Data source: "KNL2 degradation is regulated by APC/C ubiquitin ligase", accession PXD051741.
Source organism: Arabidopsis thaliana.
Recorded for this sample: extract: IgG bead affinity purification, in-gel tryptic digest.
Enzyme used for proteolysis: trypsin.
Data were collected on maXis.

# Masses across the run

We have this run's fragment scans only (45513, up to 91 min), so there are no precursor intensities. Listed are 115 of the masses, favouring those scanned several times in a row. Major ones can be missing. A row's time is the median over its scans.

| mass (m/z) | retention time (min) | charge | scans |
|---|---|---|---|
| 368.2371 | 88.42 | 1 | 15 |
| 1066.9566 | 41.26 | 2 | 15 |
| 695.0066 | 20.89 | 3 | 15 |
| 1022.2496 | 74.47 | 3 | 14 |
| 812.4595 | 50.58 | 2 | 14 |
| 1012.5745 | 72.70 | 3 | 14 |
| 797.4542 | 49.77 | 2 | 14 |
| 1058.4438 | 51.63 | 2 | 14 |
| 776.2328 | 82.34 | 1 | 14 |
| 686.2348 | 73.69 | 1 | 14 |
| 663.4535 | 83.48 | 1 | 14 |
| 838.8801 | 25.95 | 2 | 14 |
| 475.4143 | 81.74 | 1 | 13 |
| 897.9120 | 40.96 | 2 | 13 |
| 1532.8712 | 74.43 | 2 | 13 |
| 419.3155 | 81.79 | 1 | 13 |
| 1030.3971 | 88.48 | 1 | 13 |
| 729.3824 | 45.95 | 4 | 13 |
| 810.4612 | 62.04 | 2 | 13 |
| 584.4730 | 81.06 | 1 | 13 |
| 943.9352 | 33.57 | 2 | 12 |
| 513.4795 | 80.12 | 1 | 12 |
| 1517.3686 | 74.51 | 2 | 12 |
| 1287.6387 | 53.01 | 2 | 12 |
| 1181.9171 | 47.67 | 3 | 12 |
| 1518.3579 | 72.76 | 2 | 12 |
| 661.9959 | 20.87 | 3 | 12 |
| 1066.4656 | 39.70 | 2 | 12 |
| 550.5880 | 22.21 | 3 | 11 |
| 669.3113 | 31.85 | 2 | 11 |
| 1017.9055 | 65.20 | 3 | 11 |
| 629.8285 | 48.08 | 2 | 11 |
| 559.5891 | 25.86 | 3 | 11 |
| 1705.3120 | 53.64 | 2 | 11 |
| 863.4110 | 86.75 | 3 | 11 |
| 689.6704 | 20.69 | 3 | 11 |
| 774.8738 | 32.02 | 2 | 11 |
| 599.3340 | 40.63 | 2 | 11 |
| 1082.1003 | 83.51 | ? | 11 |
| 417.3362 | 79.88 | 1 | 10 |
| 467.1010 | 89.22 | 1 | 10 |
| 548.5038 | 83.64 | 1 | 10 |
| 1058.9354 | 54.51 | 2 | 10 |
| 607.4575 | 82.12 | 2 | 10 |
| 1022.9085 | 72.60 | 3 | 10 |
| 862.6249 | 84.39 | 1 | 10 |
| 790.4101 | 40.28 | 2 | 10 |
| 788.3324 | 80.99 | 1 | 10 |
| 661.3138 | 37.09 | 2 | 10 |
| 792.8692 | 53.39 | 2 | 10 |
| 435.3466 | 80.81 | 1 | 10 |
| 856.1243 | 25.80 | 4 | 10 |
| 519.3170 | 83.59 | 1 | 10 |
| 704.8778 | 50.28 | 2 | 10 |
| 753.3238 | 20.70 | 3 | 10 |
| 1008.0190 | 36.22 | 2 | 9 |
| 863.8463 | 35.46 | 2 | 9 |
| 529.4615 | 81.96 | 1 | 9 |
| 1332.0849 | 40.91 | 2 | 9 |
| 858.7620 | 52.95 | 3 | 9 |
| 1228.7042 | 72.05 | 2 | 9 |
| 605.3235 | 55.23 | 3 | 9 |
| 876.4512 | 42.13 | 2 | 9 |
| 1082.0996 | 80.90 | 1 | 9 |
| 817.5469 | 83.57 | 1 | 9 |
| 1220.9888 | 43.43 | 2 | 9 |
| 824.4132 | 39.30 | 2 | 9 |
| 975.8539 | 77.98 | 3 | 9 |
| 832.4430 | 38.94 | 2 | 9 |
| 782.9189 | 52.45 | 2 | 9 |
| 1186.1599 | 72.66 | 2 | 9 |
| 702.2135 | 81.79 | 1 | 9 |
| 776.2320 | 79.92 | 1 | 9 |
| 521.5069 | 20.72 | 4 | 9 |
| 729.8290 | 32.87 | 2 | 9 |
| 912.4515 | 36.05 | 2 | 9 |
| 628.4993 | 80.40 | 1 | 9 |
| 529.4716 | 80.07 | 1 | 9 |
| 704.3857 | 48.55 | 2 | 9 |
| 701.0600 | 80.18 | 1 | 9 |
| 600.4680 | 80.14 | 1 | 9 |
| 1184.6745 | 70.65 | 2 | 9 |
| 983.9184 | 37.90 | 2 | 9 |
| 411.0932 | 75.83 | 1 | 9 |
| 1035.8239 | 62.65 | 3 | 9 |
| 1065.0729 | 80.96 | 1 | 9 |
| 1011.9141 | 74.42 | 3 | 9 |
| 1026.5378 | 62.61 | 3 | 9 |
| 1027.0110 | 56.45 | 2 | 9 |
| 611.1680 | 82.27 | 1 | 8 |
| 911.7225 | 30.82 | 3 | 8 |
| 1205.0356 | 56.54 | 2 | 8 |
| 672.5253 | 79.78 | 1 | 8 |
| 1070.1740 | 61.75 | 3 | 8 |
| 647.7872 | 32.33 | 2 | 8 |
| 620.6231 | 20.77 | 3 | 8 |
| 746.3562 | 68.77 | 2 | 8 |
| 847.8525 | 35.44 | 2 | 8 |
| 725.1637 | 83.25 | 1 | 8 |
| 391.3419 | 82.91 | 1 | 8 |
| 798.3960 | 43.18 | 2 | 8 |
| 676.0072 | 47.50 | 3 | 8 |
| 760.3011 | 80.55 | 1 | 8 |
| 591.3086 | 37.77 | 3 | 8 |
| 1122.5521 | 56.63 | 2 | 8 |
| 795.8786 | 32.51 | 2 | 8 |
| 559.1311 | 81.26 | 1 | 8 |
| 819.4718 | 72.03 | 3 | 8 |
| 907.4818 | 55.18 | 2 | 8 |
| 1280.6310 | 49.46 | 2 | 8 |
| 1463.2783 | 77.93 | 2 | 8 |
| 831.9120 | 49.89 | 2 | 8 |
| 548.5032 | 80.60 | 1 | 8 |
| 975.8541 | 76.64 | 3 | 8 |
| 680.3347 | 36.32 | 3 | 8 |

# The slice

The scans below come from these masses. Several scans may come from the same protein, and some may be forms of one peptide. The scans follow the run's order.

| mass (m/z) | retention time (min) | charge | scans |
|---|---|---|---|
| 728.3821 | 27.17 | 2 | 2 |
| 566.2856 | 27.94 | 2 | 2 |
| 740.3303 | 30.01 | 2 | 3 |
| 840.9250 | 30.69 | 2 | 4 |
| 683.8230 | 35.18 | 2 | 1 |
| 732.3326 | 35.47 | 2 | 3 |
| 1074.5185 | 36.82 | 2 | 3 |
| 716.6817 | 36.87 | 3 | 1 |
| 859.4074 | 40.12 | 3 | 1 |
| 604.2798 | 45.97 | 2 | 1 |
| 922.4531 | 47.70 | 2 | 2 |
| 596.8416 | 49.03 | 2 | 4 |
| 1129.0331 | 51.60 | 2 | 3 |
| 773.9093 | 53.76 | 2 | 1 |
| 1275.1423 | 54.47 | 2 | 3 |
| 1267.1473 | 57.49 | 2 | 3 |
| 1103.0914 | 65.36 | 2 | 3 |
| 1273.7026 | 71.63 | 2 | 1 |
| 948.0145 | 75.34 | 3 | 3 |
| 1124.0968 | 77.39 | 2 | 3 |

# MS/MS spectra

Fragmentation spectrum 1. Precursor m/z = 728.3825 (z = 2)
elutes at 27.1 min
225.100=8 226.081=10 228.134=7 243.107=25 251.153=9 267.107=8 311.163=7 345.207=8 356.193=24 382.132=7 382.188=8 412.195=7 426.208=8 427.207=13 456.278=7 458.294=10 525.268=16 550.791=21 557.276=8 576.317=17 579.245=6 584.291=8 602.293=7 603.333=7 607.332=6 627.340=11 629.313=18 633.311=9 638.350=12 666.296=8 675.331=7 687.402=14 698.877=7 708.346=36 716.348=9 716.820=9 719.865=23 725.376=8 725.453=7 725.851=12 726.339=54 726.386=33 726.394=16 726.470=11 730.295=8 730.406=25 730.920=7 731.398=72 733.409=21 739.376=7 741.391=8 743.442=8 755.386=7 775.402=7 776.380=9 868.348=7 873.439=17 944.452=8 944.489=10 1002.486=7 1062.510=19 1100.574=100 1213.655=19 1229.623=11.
Assignments: 225.100: b2-H2O, 226.081: b2-NH3, 243.107: b2, 356.193: b3, 525.268: y4, 550.791: y9^2, 576.317: internal-PVEHI, 607.332: y10^2, 638.350: y5, 719.865: prec-NH3^2, 739.376: internal-PVEHIY, 775.402: y6, 1100.574: y9, 1213.655: y10
Assignment: NQIPVEHIYQSK
Conf.: highly likely, 90%
From: hypothetical protein (AT9943_LOCUS15640, A0A7G2F313)

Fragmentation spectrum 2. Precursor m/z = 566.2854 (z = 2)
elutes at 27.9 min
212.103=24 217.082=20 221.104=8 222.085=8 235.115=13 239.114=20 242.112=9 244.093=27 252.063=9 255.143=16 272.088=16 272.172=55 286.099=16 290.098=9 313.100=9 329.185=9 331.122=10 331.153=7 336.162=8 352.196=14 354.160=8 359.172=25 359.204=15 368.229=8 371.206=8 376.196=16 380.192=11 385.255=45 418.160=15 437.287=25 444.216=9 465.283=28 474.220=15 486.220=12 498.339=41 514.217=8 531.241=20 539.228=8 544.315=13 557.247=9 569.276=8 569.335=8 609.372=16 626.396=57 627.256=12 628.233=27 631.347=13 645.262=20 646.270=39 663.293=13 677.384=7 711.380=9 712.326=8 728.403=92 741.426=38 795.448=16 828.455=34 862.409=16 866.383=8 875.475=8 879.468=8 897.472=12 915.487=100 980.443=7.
Assignments: 217.082: b2, 255.143: y2-NH3, 272.088: internal-SSD-H2O, 272.172: y2, 290.098: internal-SSD, 331.122: internal-SDQ, 368.229: y3-NH3, 385.255: y3, 498.339: y4, 609.372: y5-NH3, 626.396: y5, 741.426: y6, 828.455: y7, 897.472: y8-H2O, 915.487: y8
Assignment: SESSDQILPR
Conf.: almost certain, 99%
From: Signal recognition particle subunit SRP68 (AXX17_At5g61470, A0A178U844)

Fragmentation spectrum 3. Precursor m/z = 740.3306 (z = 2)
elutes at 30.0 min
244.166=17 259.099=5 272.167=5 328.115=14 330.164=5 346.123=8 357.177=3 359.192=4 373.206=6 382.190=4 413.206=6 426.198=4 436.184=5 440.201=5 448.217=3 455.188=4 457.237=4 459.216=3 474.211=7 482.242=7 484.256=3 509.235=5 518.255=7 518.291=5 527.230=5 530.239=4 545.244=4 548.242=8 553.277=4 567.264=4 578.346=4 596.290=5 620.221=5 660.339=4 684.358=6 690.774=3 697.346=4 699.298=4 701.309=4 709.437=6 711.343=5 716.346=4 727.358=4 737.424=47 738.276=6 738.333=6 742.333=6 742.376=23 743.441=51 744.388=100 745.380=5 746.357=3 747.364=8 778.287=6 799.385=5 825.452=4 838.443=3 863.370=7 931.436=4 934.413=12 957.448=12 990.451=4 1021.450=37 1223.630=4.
Assignments: 244.166: y2, 328.115: b3-H2O, 346.123: b3, 359.192: y3, 459.216: b4, 474.211: y4, 716.346: y6, 799.385: y7-CH4SO, 863.370: y7, 934.413: y8, 957.448: y9-CH4SO, 1021.450: y9
Assignment: ESEISAM(+15.99)EIDDPK
Conf.: almost certain, 99%
From: Signal recognition particle subunit SRP68 (AXX17_At5g61470, A0A178U844)

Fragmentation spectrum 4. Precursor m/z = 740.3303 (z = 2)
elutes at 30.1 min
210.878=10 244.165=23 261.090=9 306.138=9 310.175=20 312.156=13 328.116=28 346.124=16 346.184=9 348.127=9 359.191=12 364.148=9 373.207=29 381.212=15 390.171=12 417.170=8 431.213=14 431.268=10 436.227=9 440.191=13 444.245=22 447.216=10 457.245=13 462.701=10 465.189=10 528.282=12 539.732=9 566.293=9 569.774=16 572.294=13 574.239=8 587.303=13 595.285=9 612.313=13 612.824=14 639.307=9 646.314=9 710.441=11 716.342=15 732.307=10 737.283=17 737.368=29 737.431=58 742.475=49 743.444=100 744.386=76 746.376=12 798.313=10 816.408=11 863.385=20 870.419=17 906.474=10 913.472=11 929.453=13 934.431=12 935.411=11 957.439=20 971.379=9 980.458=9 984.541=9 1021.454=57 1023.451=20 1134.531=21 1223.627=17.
The same precursor as scan 3 and at about the same time. Shared peaks include scan 3's b3, y2, y3, y6, y7, y8 and y9.
Assignments: 244.165: y2, 328.116: b3-H2O, 346.124: b3, 359.191: y3, 587.303: y5, 716.342: y6, 863.385: y7, 870.419: y8-CH4SO, 934.431: y8, 1021.454: y9, 1134.531: y10
Assignment: ESEISAM(+15.99)EIDDPK
Conf.: almost certain, 99%
From: Signal recognition particle subunit SRP68 (AXX17_At5g61470, A0A178U844)

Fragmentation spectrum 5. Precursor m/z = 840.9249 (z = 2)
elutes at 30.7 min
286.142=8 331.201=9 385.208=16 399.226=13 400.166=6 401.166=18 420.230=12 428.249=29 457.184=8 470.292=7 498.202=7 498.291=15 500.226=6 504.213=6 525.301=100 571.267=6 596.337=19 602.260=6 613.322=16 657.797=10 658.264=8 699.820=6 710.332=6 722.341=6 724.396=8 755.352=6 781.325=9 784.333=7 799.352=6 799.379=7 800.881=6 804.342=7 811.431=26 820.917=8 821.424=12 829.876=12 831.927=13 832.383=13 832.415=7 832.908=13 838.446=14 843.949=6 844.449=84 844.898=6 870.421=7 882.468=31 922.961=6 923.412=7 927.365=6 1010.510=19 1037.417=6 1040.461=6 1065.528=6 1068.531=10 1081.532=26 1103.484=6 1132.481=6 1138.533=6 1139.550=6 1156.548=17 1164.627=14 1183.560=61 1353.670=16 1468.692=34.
Assignments: 331.201: y3, 385.208: b4, 401.166: internal-DGLD, 428.249: y4, 498.291: b5, 525.301: y5, 596.337: y6, 613.322: b6, 724.396: y7, 799.379: b8, 811.431: y8, 831.927: prec-H2O^2, 832.415: prec-NH3^2, 870.421: b9, 882.468: y9, 1068.531: y11, 1138.533: b12-H2O, 1156.548: b12, 1183.560: y12, 1353.670: y14, 1468.692: y15
Assignment: IVDGLDGEASQAPPPSK
Conf.: almost certain, 99%
From: Flowering locus K homology domain (FLK, Q9SR13)

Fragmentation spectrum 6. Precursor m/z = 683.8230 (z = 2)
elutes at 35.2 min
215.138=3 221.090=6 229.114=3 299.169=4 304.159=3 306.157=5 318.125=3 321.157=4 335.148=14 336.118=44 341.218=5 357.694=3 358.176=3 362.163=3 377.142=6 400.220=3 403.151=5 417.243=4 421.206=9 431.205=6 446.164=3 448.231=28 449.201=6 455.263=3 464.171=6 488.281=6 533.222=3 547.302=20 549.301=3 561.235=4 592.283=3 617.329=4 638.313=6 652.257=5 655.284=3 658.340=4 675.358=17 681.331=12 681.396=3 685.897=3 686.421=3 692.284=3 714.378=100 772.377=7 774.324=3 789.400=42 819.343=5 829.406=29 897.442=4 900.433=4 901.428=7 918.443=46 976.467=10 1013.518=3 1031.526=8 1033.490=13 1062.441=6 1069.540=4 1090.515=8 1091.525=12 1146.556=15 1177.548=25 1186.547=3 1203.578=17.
Assignments: 221.090: b2, 318.125: y2-NH3, 335.148: y2, 336.118: b3, 341.218: internal-QVL, 421.206: a4, 431.205: y3-NH3, 448.231: y3, 449.201: b4, 455.263: internal-NQVL, 547.302: y4, 675.358: y5, 692.284: b6, 772.377: y6-NH3, 789.400: y6, 900.433: y7-H2O, 918.443: y7, 1013.518: y8-H2O, 1031.526: y8, 1146.556: y9, 1186.547: y10-NH3, 1203.578: y10
Assignment: YGDLENQVLC(+57.02)R
Conf.: almost certain, 99%
From: Signal recognition particle subunit SRP68 (AXX17_At5g61470, A0A178U844)

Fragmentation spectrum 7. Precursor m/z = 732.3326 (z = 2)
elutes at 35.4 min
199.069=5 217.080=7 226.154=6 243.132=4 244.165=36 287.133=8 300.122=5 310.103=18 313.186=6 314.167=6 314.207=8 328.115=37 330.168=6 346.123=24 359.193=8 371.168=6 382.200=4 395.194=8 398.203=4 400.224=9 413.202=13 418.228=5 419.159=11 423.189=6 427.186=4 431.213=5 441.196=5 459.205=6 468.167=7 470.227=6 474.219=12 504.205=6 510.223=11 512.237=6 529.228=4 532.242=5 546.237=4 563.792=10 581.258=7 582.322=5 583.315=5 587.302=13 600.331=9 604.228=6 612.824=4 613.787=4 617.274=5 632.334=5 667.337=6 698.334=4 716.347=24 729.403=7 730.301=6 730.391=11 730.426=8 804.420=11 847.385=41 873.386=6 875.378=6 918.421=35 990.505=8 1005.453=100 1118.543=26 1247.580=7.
Relative to scan 4, this peptide measures about 16.00 Da lighter. The peaks in common include that scan's b3, y2, y3, y5 and y6. Shifted by that mass: that scan's y7 to 847.385, y8 to 918.421, y9 to 1005.453, y10 to 1118.543.
Assignments: 199.069: b2-H2O, 217.080: b2, 226.154: y2-H2O, 243.132: internal-EI, 244.165: y2, 328.115: b3-H2O, 346.123: b3, 359.193: y3, 419.159: internal-SAME, 431.213: a4, 441.196: b4-H2O, 459.205: b4, 474.219: y4, 546.237: b5, 587.302: y5, 617.274: b6, 698.334: y6-H2O, 716.347: y6, 730.301: b7-H2O, 847.385: y7, 918.421: y8, 1005.453: y9, 1118.543: y10, 1247.580: y11
Assignment: ESEISAMEIDDPK
Conf.: almost certain, 99%
From: Signal recognition particle subunit SRP68 (AXX17_At5g61470, A0A178U844)

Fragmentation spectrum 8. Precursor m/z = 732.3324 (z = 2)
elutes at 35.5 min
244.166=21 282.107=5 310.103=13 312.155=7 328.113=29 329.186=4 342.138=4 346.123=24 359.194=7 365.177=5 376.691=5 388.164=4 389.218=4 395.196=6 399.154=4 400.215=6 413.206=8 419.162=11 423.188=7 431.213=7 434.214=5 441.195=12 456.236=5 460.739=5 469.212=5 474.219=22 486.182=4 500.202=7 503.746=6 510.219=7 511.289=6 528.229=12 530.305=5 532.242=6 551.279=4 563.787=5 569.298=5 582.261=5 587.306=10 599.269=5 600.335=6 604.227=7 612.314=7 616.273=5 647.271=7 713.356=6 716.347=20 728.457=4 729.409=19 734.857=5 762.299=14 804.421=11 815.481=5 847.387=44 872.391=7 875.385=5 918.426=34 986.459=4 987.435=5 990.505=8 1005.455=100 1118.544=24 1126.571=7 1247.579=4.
The same precursor as scan 7 and at about the same time. Shared peaks include that scan's y4, y5, y6, y7, y8, y9, y10 and y11.
Assignments: 244.166: y2, 328.113: b3-H2O, 346.123: b3, 359.194: y3, 419.162: internal-SAME, 441.195: b4-H2O, 474.219: y4, 528.229: b5-H2O, 569.298: y5-H2O, 587.306: y5, 599.269: b6-H2O, 716.347: y6, 847.387: y7, 918.426: y8, 987.435: y9-H2O, 1005.455: y9, 1118.544: y10, 1247.579: y11
Assignment: ESEISAMEIDDPK
Conf.: almost certain, 99%
From: Signal recognition particle subunit SRP68 (AXX17_At5g61470, A0A178U844)

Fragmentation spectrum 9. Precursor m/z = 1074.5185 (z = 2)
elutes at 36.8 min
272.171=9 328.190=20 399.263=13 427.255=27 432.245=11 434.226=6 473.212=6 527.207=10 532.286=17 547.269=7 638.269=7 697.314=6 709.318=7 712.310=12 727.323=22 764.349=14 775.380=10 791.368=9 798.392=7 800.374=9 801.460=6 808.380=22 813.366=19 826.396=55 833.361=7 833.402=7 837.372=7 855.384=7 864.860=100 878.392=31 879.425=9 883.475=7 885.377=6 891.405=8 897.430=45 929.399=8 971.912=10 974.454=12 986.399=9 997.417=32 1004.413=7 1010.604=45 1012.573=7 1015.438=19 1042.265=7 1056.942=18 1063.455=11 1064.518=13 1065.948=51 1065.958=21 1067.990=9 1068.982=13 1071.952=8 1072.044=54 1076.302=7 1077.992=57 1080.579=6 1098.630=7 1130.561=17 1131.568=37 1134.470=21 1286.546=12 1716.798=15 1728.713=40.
Assignments: nothing assigned
Assignment: not identified

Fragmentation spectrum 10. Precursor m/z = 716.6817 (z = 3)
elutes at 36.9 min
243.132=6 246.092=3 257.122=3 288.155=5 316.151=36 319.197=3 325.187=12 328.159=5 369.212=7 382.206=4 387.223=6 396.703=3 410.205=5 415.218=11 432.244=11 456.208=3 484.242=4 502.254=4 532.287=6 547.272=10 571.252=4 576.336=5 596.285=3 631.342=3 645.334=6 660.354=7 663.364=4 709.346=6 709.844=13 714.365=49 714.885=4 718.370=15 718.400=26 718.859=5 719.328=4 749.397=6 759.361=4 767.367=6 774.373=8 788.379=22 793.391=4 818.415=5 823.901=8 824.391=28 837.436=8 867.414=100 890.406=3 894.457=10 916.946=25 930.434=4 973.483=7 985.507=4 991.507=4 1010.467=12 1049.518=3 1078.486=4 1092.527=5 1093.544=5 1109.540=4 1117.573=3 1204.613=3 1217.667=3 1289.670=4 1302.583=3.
Assignments: 288.155: a3, 316.151: b3, 387.223: a4, 415.218: b4, 432.244: y4, 484.242: b5-H2O, 502.254: b5, 547.272: y5, 660.354: y6, 788.379: y15^2, 823.901: y16^2, 867.414: y17^2, 890.406: y8, 916.946: y18^2, 973.483: y19^2, 1117.573: y10, 1204.613: y11
Assignment: SDLVSAGNAESVKDDLN(+0.98)GLDK
Conf.: almost certain, 99%
From: Signal recognition particle subunit SRP68 (AXX17_At5g61470, A0A178U844)

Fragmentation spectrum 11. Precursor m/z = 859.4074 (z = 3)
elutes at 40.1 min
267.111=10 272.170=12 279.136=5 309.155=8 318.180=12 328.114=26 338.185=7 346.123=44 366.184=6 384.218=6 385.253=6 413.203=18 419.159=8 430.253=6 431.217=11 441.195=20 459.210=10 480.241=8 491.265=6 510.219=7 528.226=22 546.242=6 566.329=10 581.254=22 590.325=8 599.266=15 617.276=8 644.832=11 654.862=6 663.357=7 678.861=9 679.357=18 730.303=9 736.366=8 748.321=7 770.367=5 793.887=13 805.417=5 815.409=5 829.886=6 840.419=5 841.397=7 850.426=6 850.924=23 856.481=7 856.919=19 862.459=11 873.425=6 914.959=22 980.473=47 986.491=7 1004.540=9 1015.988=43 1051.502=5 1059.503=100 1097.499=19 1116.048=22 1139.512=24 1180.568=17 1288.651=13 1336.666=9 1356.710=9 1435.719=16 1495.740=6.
Compared with scan 7, the neutral mass is about 1112.55 Da heavier. Recurring here: that scan's b3, b4, b5 and b6. Shifted by that mass: scan 7's y2 to 1356.710 (y12 here).
Assignments: 272.170: y2, 328.114: b3-H2O, 346.123: b3, 385.253: y3, 419.159: internal-SAME, 431.217: a4, 441.195: b4-H2O, 459.210: b4, 528.226: b5-H2O, 546.242: b5, 599.266: b6-H2O, 617.276: b6, 678.861: y12^2, 730.303: b7-H2O, 736.366: y13^2, 748.321: b7, 793.887: y14^2, 850.426: y15^2, 914.959: y16^2, 980.473: y17^2, 1015.988: y18^2, 1059.503: y19^2, 1116.048: y20^2, 1180.568: y21^2, 1356.710: y12
Assignment: ESEISAMEIDDPKSESSDQILPR
Conf.: almost certain, 99%
From: Signal recognition particle subunit SRP68 (AXX17_At5g61470, A0A178U844)

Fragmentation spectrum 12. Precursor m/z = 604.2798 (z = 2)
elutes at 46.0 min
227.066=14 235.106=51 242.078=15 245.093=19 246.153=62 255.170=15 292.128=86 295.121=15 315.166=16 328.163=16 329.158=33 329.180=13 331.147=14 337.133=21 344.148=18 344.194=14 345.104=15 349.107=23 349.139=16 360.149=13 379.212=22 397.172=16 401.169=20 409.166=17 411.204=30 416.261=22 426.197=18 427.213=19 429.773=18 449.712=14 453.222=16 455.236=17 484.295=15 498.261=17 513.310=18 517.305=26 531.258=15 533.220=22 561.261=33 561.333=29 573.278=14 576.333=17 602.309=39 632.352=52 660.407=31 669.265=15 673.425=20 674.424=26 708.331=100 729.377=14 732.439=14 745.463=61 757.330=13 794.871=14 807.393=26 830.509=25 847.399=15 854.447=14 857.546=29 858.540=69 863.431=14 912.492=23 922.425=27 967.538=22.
Assignments: 246.153: y2, 401.169: b4, 561.261: y5, 708.331: y6, 807.393: y7, 847.399: b8, 922.425: y8
Assignment: N(+0.98)GLDVFEADAR
Conf.: highly likely, 85%
From: Probable pectin methyltransferase QUA3 (QUA3, Q93W95)

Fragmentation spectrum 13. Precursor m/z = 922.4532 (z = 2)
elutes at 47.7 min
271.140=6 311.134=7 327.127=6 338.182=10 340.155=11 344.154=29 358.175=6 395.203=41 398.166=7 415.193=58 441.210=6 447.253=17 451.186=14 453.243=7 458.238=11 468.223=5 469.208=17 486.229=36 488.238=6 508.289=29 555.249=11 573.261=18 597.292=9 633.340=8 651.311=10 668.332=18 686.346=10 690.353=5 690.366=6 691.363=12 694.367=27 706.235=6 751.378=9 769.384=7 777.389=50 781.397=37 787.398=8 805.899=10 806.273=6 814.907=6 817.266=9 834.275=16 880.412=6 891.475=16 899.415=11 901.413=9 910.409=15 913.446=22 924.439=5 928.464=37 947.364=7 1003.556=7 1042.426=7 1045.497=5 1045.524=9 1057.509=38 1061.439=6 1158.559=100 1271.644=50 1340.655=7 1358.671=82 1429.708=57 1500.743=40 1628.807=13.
Assignments: 271.140: internal-QAA, 327.127: b3-NH3, 338.182: y2, 344.154: b3, 395.203: y3, 398.166: b4-NH3, 415.193: b4, 458.238: a5, 468.223: b5-H2O, 469.208: b5-NH3, 486.229: b5, 508.289: y4, 555.249: b6-H2O, 573.261: b6, 668.332: b7-H2O, 686.346: b7, 694.367: y5, 769.384: b8-H2O, 781.397: y6, 787.398: b8, 805.899: y14-H2O^2, 814.907: y14^2, 899.415: b9-NH3, 913.446: prec-H2O^2, 928.464: y7, 1045.497: b10-H2O, 1057.509: y8, 1158.559: y9, 1271.644: y10, 1340.655: y11-H2O, 1358.671: y11, 1429.708: y12, 1500.743: y13, 1628.807: y14
Assignment: SQQAASLTEFSWLGYR
Conf.: almost certain, 99%
From: Signal recognition particle subunit SRP68 (AXX17_At5g61470, A0A178U844)

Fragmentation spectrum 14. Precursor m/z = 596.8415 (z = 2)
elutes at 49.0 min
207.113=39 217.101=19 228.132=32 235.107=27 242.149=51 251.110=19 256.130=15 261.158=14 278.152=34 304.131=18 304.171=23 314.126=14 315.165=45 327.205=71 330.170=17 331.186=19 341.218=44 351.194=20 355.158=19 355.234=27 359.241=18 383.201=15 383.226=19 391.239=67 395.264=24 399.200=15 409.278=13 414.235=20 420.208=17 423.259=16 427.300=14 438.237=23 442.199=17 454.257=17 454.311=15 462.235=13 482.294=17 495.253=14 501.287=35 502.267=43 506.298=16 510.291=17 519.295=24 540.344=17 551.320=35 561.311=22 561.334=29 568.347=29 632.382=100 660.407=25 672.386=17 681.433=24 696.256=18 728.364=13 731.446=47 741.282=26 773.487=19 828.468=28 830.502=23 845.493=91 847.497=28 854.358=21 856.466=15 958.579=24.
Assignments: 207.113: a2, 217.101: b2-H2O, 235.107: b2, 278.152: y2, 315.165: internal-SIN, 327.205: internal-INV, 341.218: internal-VLQ, 355.234: internal-LQL, 391.239: y3, 414.235: internal-SINV, 462.235: b4, 501.287: y4-H2O, 502.267: y4-NH3, 519.295: y4, 561.311: b5, 632.382: y5, 731.446: y6, 828.468: y7-NH3, 845.493: y7, 958.579: y8
Assignment: FSINVLQLMK
Conf.: almost certain, 99%
From: Signal recognition particle subunit SRP68 (AXX17_At5g61470, A0A178U844)

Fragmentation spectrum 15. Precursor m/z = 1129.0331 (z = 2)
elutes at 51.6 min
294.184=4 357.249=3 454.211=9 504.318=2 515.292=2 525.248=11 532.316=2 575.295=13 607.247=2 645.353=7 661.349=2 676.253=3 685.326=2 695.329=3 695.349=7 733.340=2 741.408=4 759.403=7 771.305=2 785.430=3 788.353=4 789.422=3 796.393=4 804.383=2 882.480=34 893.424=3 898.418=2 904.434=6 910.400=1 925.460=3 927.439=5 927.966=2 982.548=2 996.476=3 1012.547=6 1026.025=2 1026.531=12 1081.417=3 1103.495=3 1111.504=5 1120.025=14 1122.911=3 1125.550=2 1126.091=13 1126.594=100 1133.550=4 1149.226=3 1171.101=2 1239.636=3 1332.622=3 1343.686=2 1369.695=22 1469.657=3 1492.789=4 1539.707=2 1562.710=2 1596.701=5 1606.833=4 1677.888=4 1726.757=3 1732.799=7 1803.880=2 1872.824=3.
Assignments: 294.184: y2, 454.211: y3, 504.318: a5, 525.248: y4, 532.316: b5, 661.349: b6, 695.349: y6, 789.422: b7, 796.393: y7, 904.434: b8, 925.460: y8, 1111.504: y9, 1120.025: prec-H2O^2, 1332.622: b11, 1562.710: b13, 1596.701: y13, 1732.799: b15, 1803.880: b16, 1872.824: y15
Assignment: GTLLFEQDQNWETGLAC(+57.02)FK
Conf.: almost certain, 99%
From: Signal recognition particle subunit SRP68 (AXX17_At5g61470, A0A178U844)

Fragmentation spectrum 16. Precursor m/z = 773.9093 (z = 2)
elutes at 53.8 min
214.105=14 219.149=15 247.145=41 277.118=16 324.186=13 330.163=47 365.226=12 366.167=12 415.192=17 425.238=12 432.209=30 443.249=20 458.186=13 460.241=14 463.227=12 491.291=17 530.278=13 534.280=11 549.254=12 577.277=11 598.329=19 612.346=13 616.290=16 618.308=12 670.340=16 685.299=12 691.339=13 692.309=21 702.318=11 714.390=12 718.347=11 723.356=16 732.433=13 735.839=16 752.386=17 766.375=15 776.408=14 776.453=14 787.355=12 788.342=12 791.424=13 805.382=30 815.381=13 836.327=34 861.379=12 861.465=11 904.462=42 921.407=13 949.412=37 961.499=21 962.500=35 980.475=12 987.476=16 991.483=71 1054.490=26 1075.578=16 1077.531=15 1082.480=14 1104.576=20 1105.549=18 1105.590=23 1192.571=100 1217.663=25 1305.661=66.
Assignments: 330.163: b3, 425.238: b4-H2O, 443.249: b4, 577.277: y4, 692.309: y5, 805.382: y6, 904.462: y7, 991.483: y8, 1104.576: y9, 1217.663: y10
Assignment: SELILSVLDC(+57.02)IER
Conf.: almost certain, 99%
From: hypothetical protein (AT9943_LOCUS15640, A0A7G2F313)

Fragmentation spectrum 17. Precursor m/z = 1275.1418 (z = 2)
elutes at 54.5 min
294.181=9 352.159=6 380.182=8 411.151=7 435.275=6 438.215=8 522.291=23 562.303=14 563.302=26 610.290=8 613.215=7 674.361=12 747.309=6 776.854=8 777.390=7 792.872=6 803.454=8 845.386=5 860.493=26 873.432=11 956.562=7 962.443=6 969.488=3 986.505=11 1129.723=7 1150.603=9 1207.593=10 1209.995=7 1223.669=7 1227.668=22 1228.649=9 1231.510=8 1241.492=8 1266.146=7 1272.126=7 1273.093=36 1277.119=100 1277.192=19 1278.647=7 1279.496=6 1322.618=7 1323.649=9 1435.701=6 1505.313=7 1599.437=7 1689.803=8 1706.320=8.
Assignments: 294.181: y2, 522.291: y4, 803.454: y7, 860.493: y8, 873.432: b8, 969.488: b9-NH3, 986.505: b9, 1227.668: b11, 1266.146: prec-H2O^2, 1322.618: y12, 1435.701: y13, 1689.803: b15
Assignment: SNLQTSELLQIGEM(+15.99)EGPALDLFK
Conf.: highly likely, 90%
From: Signal recognition particle subunit SRP68 (AXX17_At5g61470, A0A178U844)

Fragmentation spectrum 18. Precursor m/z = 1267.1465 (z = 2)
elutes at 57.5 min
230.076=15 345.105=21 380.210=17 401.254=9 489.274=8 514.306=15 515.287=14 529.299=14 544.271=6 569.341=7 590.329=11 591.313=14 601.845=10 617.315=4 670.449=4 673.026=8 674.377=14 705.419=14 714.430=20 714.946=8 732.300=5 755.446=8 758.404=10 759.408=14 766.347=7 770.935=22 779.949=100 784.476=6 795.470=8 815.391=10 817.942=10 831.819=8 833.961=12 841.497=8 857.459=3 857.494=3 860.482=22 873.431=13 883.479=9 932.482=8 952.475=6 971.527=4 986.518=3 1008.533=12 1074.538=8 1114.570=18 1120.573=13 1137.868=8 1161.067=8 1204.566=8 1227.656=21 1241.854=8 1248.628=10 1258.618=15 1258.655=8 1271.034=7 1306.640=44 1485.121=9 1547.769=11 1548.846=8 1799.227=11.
Against scan 17, this peptide measures about 15.99 Da lighter. The peaks in common include scan 17's b8, b9, b11 and y8. Moved by the same mass: scan 17's y12 to 1306.640.
Assignments: 544.271: b5, 860.482: y8, 873.431: b8, 971.527: y9-H2O, 986.518: b9, 1114.570: b10, 1120.573: y10, 1227.656: b11, 1258.618: prec-NH3^2, 1306.640: y12, 1547.769: y14
Assignment: SNLQTSELLQIGEMEGPALDLFK
Conf.: highly likely, 90%
From: Signal recognition particle subunit SRP68 (AXX17_At5g61470, A0A178U844)

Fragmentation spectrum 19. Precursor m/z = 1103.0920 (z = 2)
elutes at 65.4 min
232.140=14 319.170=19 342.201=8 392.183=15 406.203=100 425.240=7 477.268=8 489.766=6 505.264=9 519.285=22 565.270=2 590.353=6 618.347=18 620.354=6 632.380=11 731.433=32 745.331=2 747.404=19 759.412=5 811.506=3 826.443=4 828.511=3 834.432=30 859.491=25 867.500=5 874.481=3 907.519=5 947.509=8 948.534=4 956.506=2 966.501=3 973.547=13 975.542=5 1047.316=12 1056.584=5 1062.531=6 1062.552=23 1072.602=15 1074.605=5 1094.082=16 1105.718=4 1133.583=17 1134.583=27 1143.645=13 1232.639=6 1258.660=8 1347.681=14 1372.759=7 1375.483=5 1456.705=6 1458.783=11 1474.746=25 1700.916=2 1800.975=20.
Assignments: 232.140: y2, 319.170: y3, 342.201: internal-DLL, 392.183: b3, 406.203: y4, 477.268: a4, 505.264: b4, 519.285: y5, 590.353: a5, 618.347: b5, 632.380: y6, 731.433: b6, 747.404: y7, 834.432: y8, 859.491: b7, 907.519: y17^2, 947.509: y9, 956.506: b8-NH3, 973.547: b8, 1062.552: y10, 1072.602: b9, 1094.082: prec-H2O^2, 1133.583: y11, 1143.645: b10, 1232.639: y12, 1258.660: b11, 1458.783: b13, 1474.746: y14, 1700.916: y16
Assignment: LYDLLLQNVADLSDLISSGR
Conf.: almost certain, 99%
From: Signal recognition particle subunit SRP68 (AXX17_At5g61470, A0A178U844)

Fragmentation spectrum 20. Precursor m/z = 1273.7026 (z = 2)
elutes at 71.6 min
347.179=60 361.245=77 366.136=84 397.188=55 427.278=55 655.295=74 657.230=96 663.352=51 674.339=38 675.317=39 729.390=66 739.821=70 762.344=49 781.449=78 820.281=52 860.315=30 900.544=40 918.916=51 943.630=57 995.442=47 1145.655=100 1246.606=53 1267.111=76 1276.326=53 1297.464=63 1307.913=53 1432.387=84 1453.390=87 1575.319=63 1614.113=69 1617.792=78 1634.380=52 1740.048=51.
Assignments: 361.245: y3, 900.544: y8, 1145.655: y11
Assignment: LFELLSELVEEVGSTNVVQVITK
Conf.: about even, 60%
From: hypothetical protein (AT9943_LOCUS15640, A0A7G2F313), if the peptide is right

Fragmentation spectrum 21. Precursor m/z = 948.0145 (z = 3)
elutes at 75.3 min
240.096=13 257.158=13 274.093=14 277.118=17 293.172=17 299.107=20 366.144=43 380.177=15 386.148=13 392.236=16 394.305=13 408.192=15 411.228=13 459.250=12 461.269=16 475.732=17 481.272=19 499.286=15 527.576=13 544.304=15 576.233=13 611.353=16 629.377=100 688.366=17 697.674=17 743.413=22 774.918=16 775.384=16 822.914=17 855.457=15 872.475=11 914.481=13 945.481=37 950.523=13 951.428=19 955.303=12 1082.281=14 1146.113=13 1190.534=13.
Assignments: nothing assigned
Assignment: no peptide assigned

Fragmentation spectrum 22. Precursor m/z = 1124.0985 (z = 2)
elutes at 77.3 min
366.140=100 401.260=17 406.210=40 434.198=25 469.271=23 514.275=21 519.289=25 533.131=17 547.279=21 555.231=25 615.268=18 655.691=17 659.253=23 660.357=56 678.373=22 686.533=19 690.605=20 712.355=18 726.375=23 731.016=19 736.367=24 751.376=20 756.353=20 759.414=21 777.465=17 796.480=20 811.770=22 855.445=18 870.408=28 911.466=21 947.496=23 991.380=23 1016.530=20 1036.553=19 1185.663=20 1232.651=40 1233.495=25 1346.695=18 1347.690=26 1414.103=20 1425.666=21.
Assignments: 406.210: y4, 434.198: b3, 519.289: y5, 547.279: b4, 660.357: b5, 1185.663: b10, 1232.651: y12, 1346.695: y13, 1347.690: y13 isotope
Assignment: (+42.01)-LYDLLLQNVADLSDLISSGR
Conf.: about even, 40%
From: Signal recognition particle subunit SRP68 (AXX17_At5g61470, A0A178U844), if the peptide is right

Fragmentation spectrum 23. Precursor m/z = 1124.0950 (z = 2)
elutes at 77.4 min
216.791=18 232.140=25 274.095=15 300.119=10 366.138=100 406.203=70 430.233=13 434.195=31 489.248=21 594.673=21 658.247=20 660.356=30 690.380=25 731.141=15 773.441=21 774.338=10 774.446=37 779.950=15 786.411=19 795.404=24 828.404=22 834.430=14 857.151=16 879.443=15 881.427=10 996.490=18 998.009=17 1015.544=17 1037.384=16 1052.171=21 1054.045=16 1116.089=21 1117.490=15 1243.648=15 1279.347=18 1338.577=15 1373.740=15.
Assignments: 232.140: y2, 406.203: y4, 434.195: b3, 660.356: b5, 773.441: b6, 834.430: y8, 1015.544: b8
Assignment: (+42.01)-LYDLLLQNVADLSDLISSGR
Conf.: about even, 40%
From: Signal recognition particle subunit SRP68 (AXX17_At5g61470, A0A178U844), if the peptide is right

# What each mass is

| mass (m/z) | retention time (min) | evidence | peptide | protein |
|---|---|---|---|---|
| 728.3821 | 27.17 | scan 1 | NQIPVEHIYQSK | hypothetical protein (A0A7G2F313) |
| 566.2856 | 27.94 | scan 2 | SESSDQILPR | Signal recognition particle subunit SRP68 (A0A178U844) |
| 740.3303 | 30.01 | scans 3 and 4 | ESEISAM(+15.99)EIDDPK | Signal recognition particle subunit SRP68 (A0A178U844) |
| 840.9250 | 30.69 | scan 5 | IVDGLDGEASQAPPPSK | FLK |
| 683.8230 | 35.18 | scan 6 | YGDLENQVLC(+57.02)R | Signal recognition particle subunit SRP68 (A0A178U844) |
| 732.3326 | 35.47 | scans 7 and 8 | ESEISAMEIDDPK | Signal recognition particle subunit SRP68 (A0A178U844) |
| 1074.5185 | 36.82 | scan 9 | unassigned | - |
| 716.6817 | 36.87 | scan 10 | SDLVSAGNAESVKDDLN(+0.98)GLDK | Signal recognition particle subunit SRP68 (A0A178U844) |
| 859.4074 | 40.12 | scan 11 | ESEISAMEIDDPKSESSDQILPR | Signal recognition particle subunit SRP68 (A0A178U844) |
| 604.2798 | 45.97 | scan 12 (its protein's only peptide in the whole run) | N(+0.98)GLDVFEADAR | QUA3 (rests on one peptide) |
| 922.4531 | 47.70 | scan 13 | SQQAASLTEFSWLGYR | Signal recognition particle subunit SRP68 (A0A178U844) |
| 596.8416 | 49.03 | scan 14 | FSINVLQLMK | Signal recognition particle subunit SRP68 (A0A178U844) |
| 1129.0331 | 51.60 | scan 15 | GTLLFEQDQNWETGLAC(+57.02)FK | Signal recognition particle subunit SRP68 (A0A178U844) |
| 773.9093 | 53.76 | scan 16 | SELILSVLDC(+57.02)IER | hypothetical protein (A0A7G2F313) |
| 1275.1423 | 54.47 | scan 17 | SNLQTSELLQIGEM(+15.99)EGPALDLFK | Signal recognition particle subunit SRP68 (A0A178U844) |
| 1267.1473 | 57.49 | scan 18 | SNLQTSELLQIGEMEGPALDLFK | Signal recognition particle subunit SRP68 (A0A178U844) |
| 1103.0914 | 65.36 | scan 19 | LYDLLLQNVADLSDLISSGR | Signal recognition particle subunit SRP68 (A0A178U844) |
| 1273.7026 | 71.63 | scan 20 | LFELLSELVEEVGSTNVVQVITK (uncertain) | hypothetical protein (A0A7G2F313), if the peptide is right |
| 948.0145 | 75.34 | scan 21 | unassigned | - |
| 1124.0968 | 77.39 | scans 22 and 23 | (+42.01)-LYDLLLQNVADLSDLISSGR (only a guess) | Signal recognition particle subunit SRP68 (A0A178U844), if the peptide is right |

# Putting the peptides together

- Scans 1 and 16: 2 peptides of hypothetical protein (AT9943_LOCUS15640, A0A7G2F313). These scans cover residues 557-569 and 643-654 of its 1003 residues. Scan 20 may belong here too.
- Scans 2, 3, 4, 6, 7, 8, 10, 11, 13, 14, 15, 17, 18 and 19: 10 peptides of Signal recognition particle subunit SRP68 (AXX17_At5g61470, A0A178U844). These scans cover residues 5-37, 164-182, 194-204, 224-246, 258-273, 328-348 and 393-412 of its 605 residues. Scans 22 and 23 may belong here too.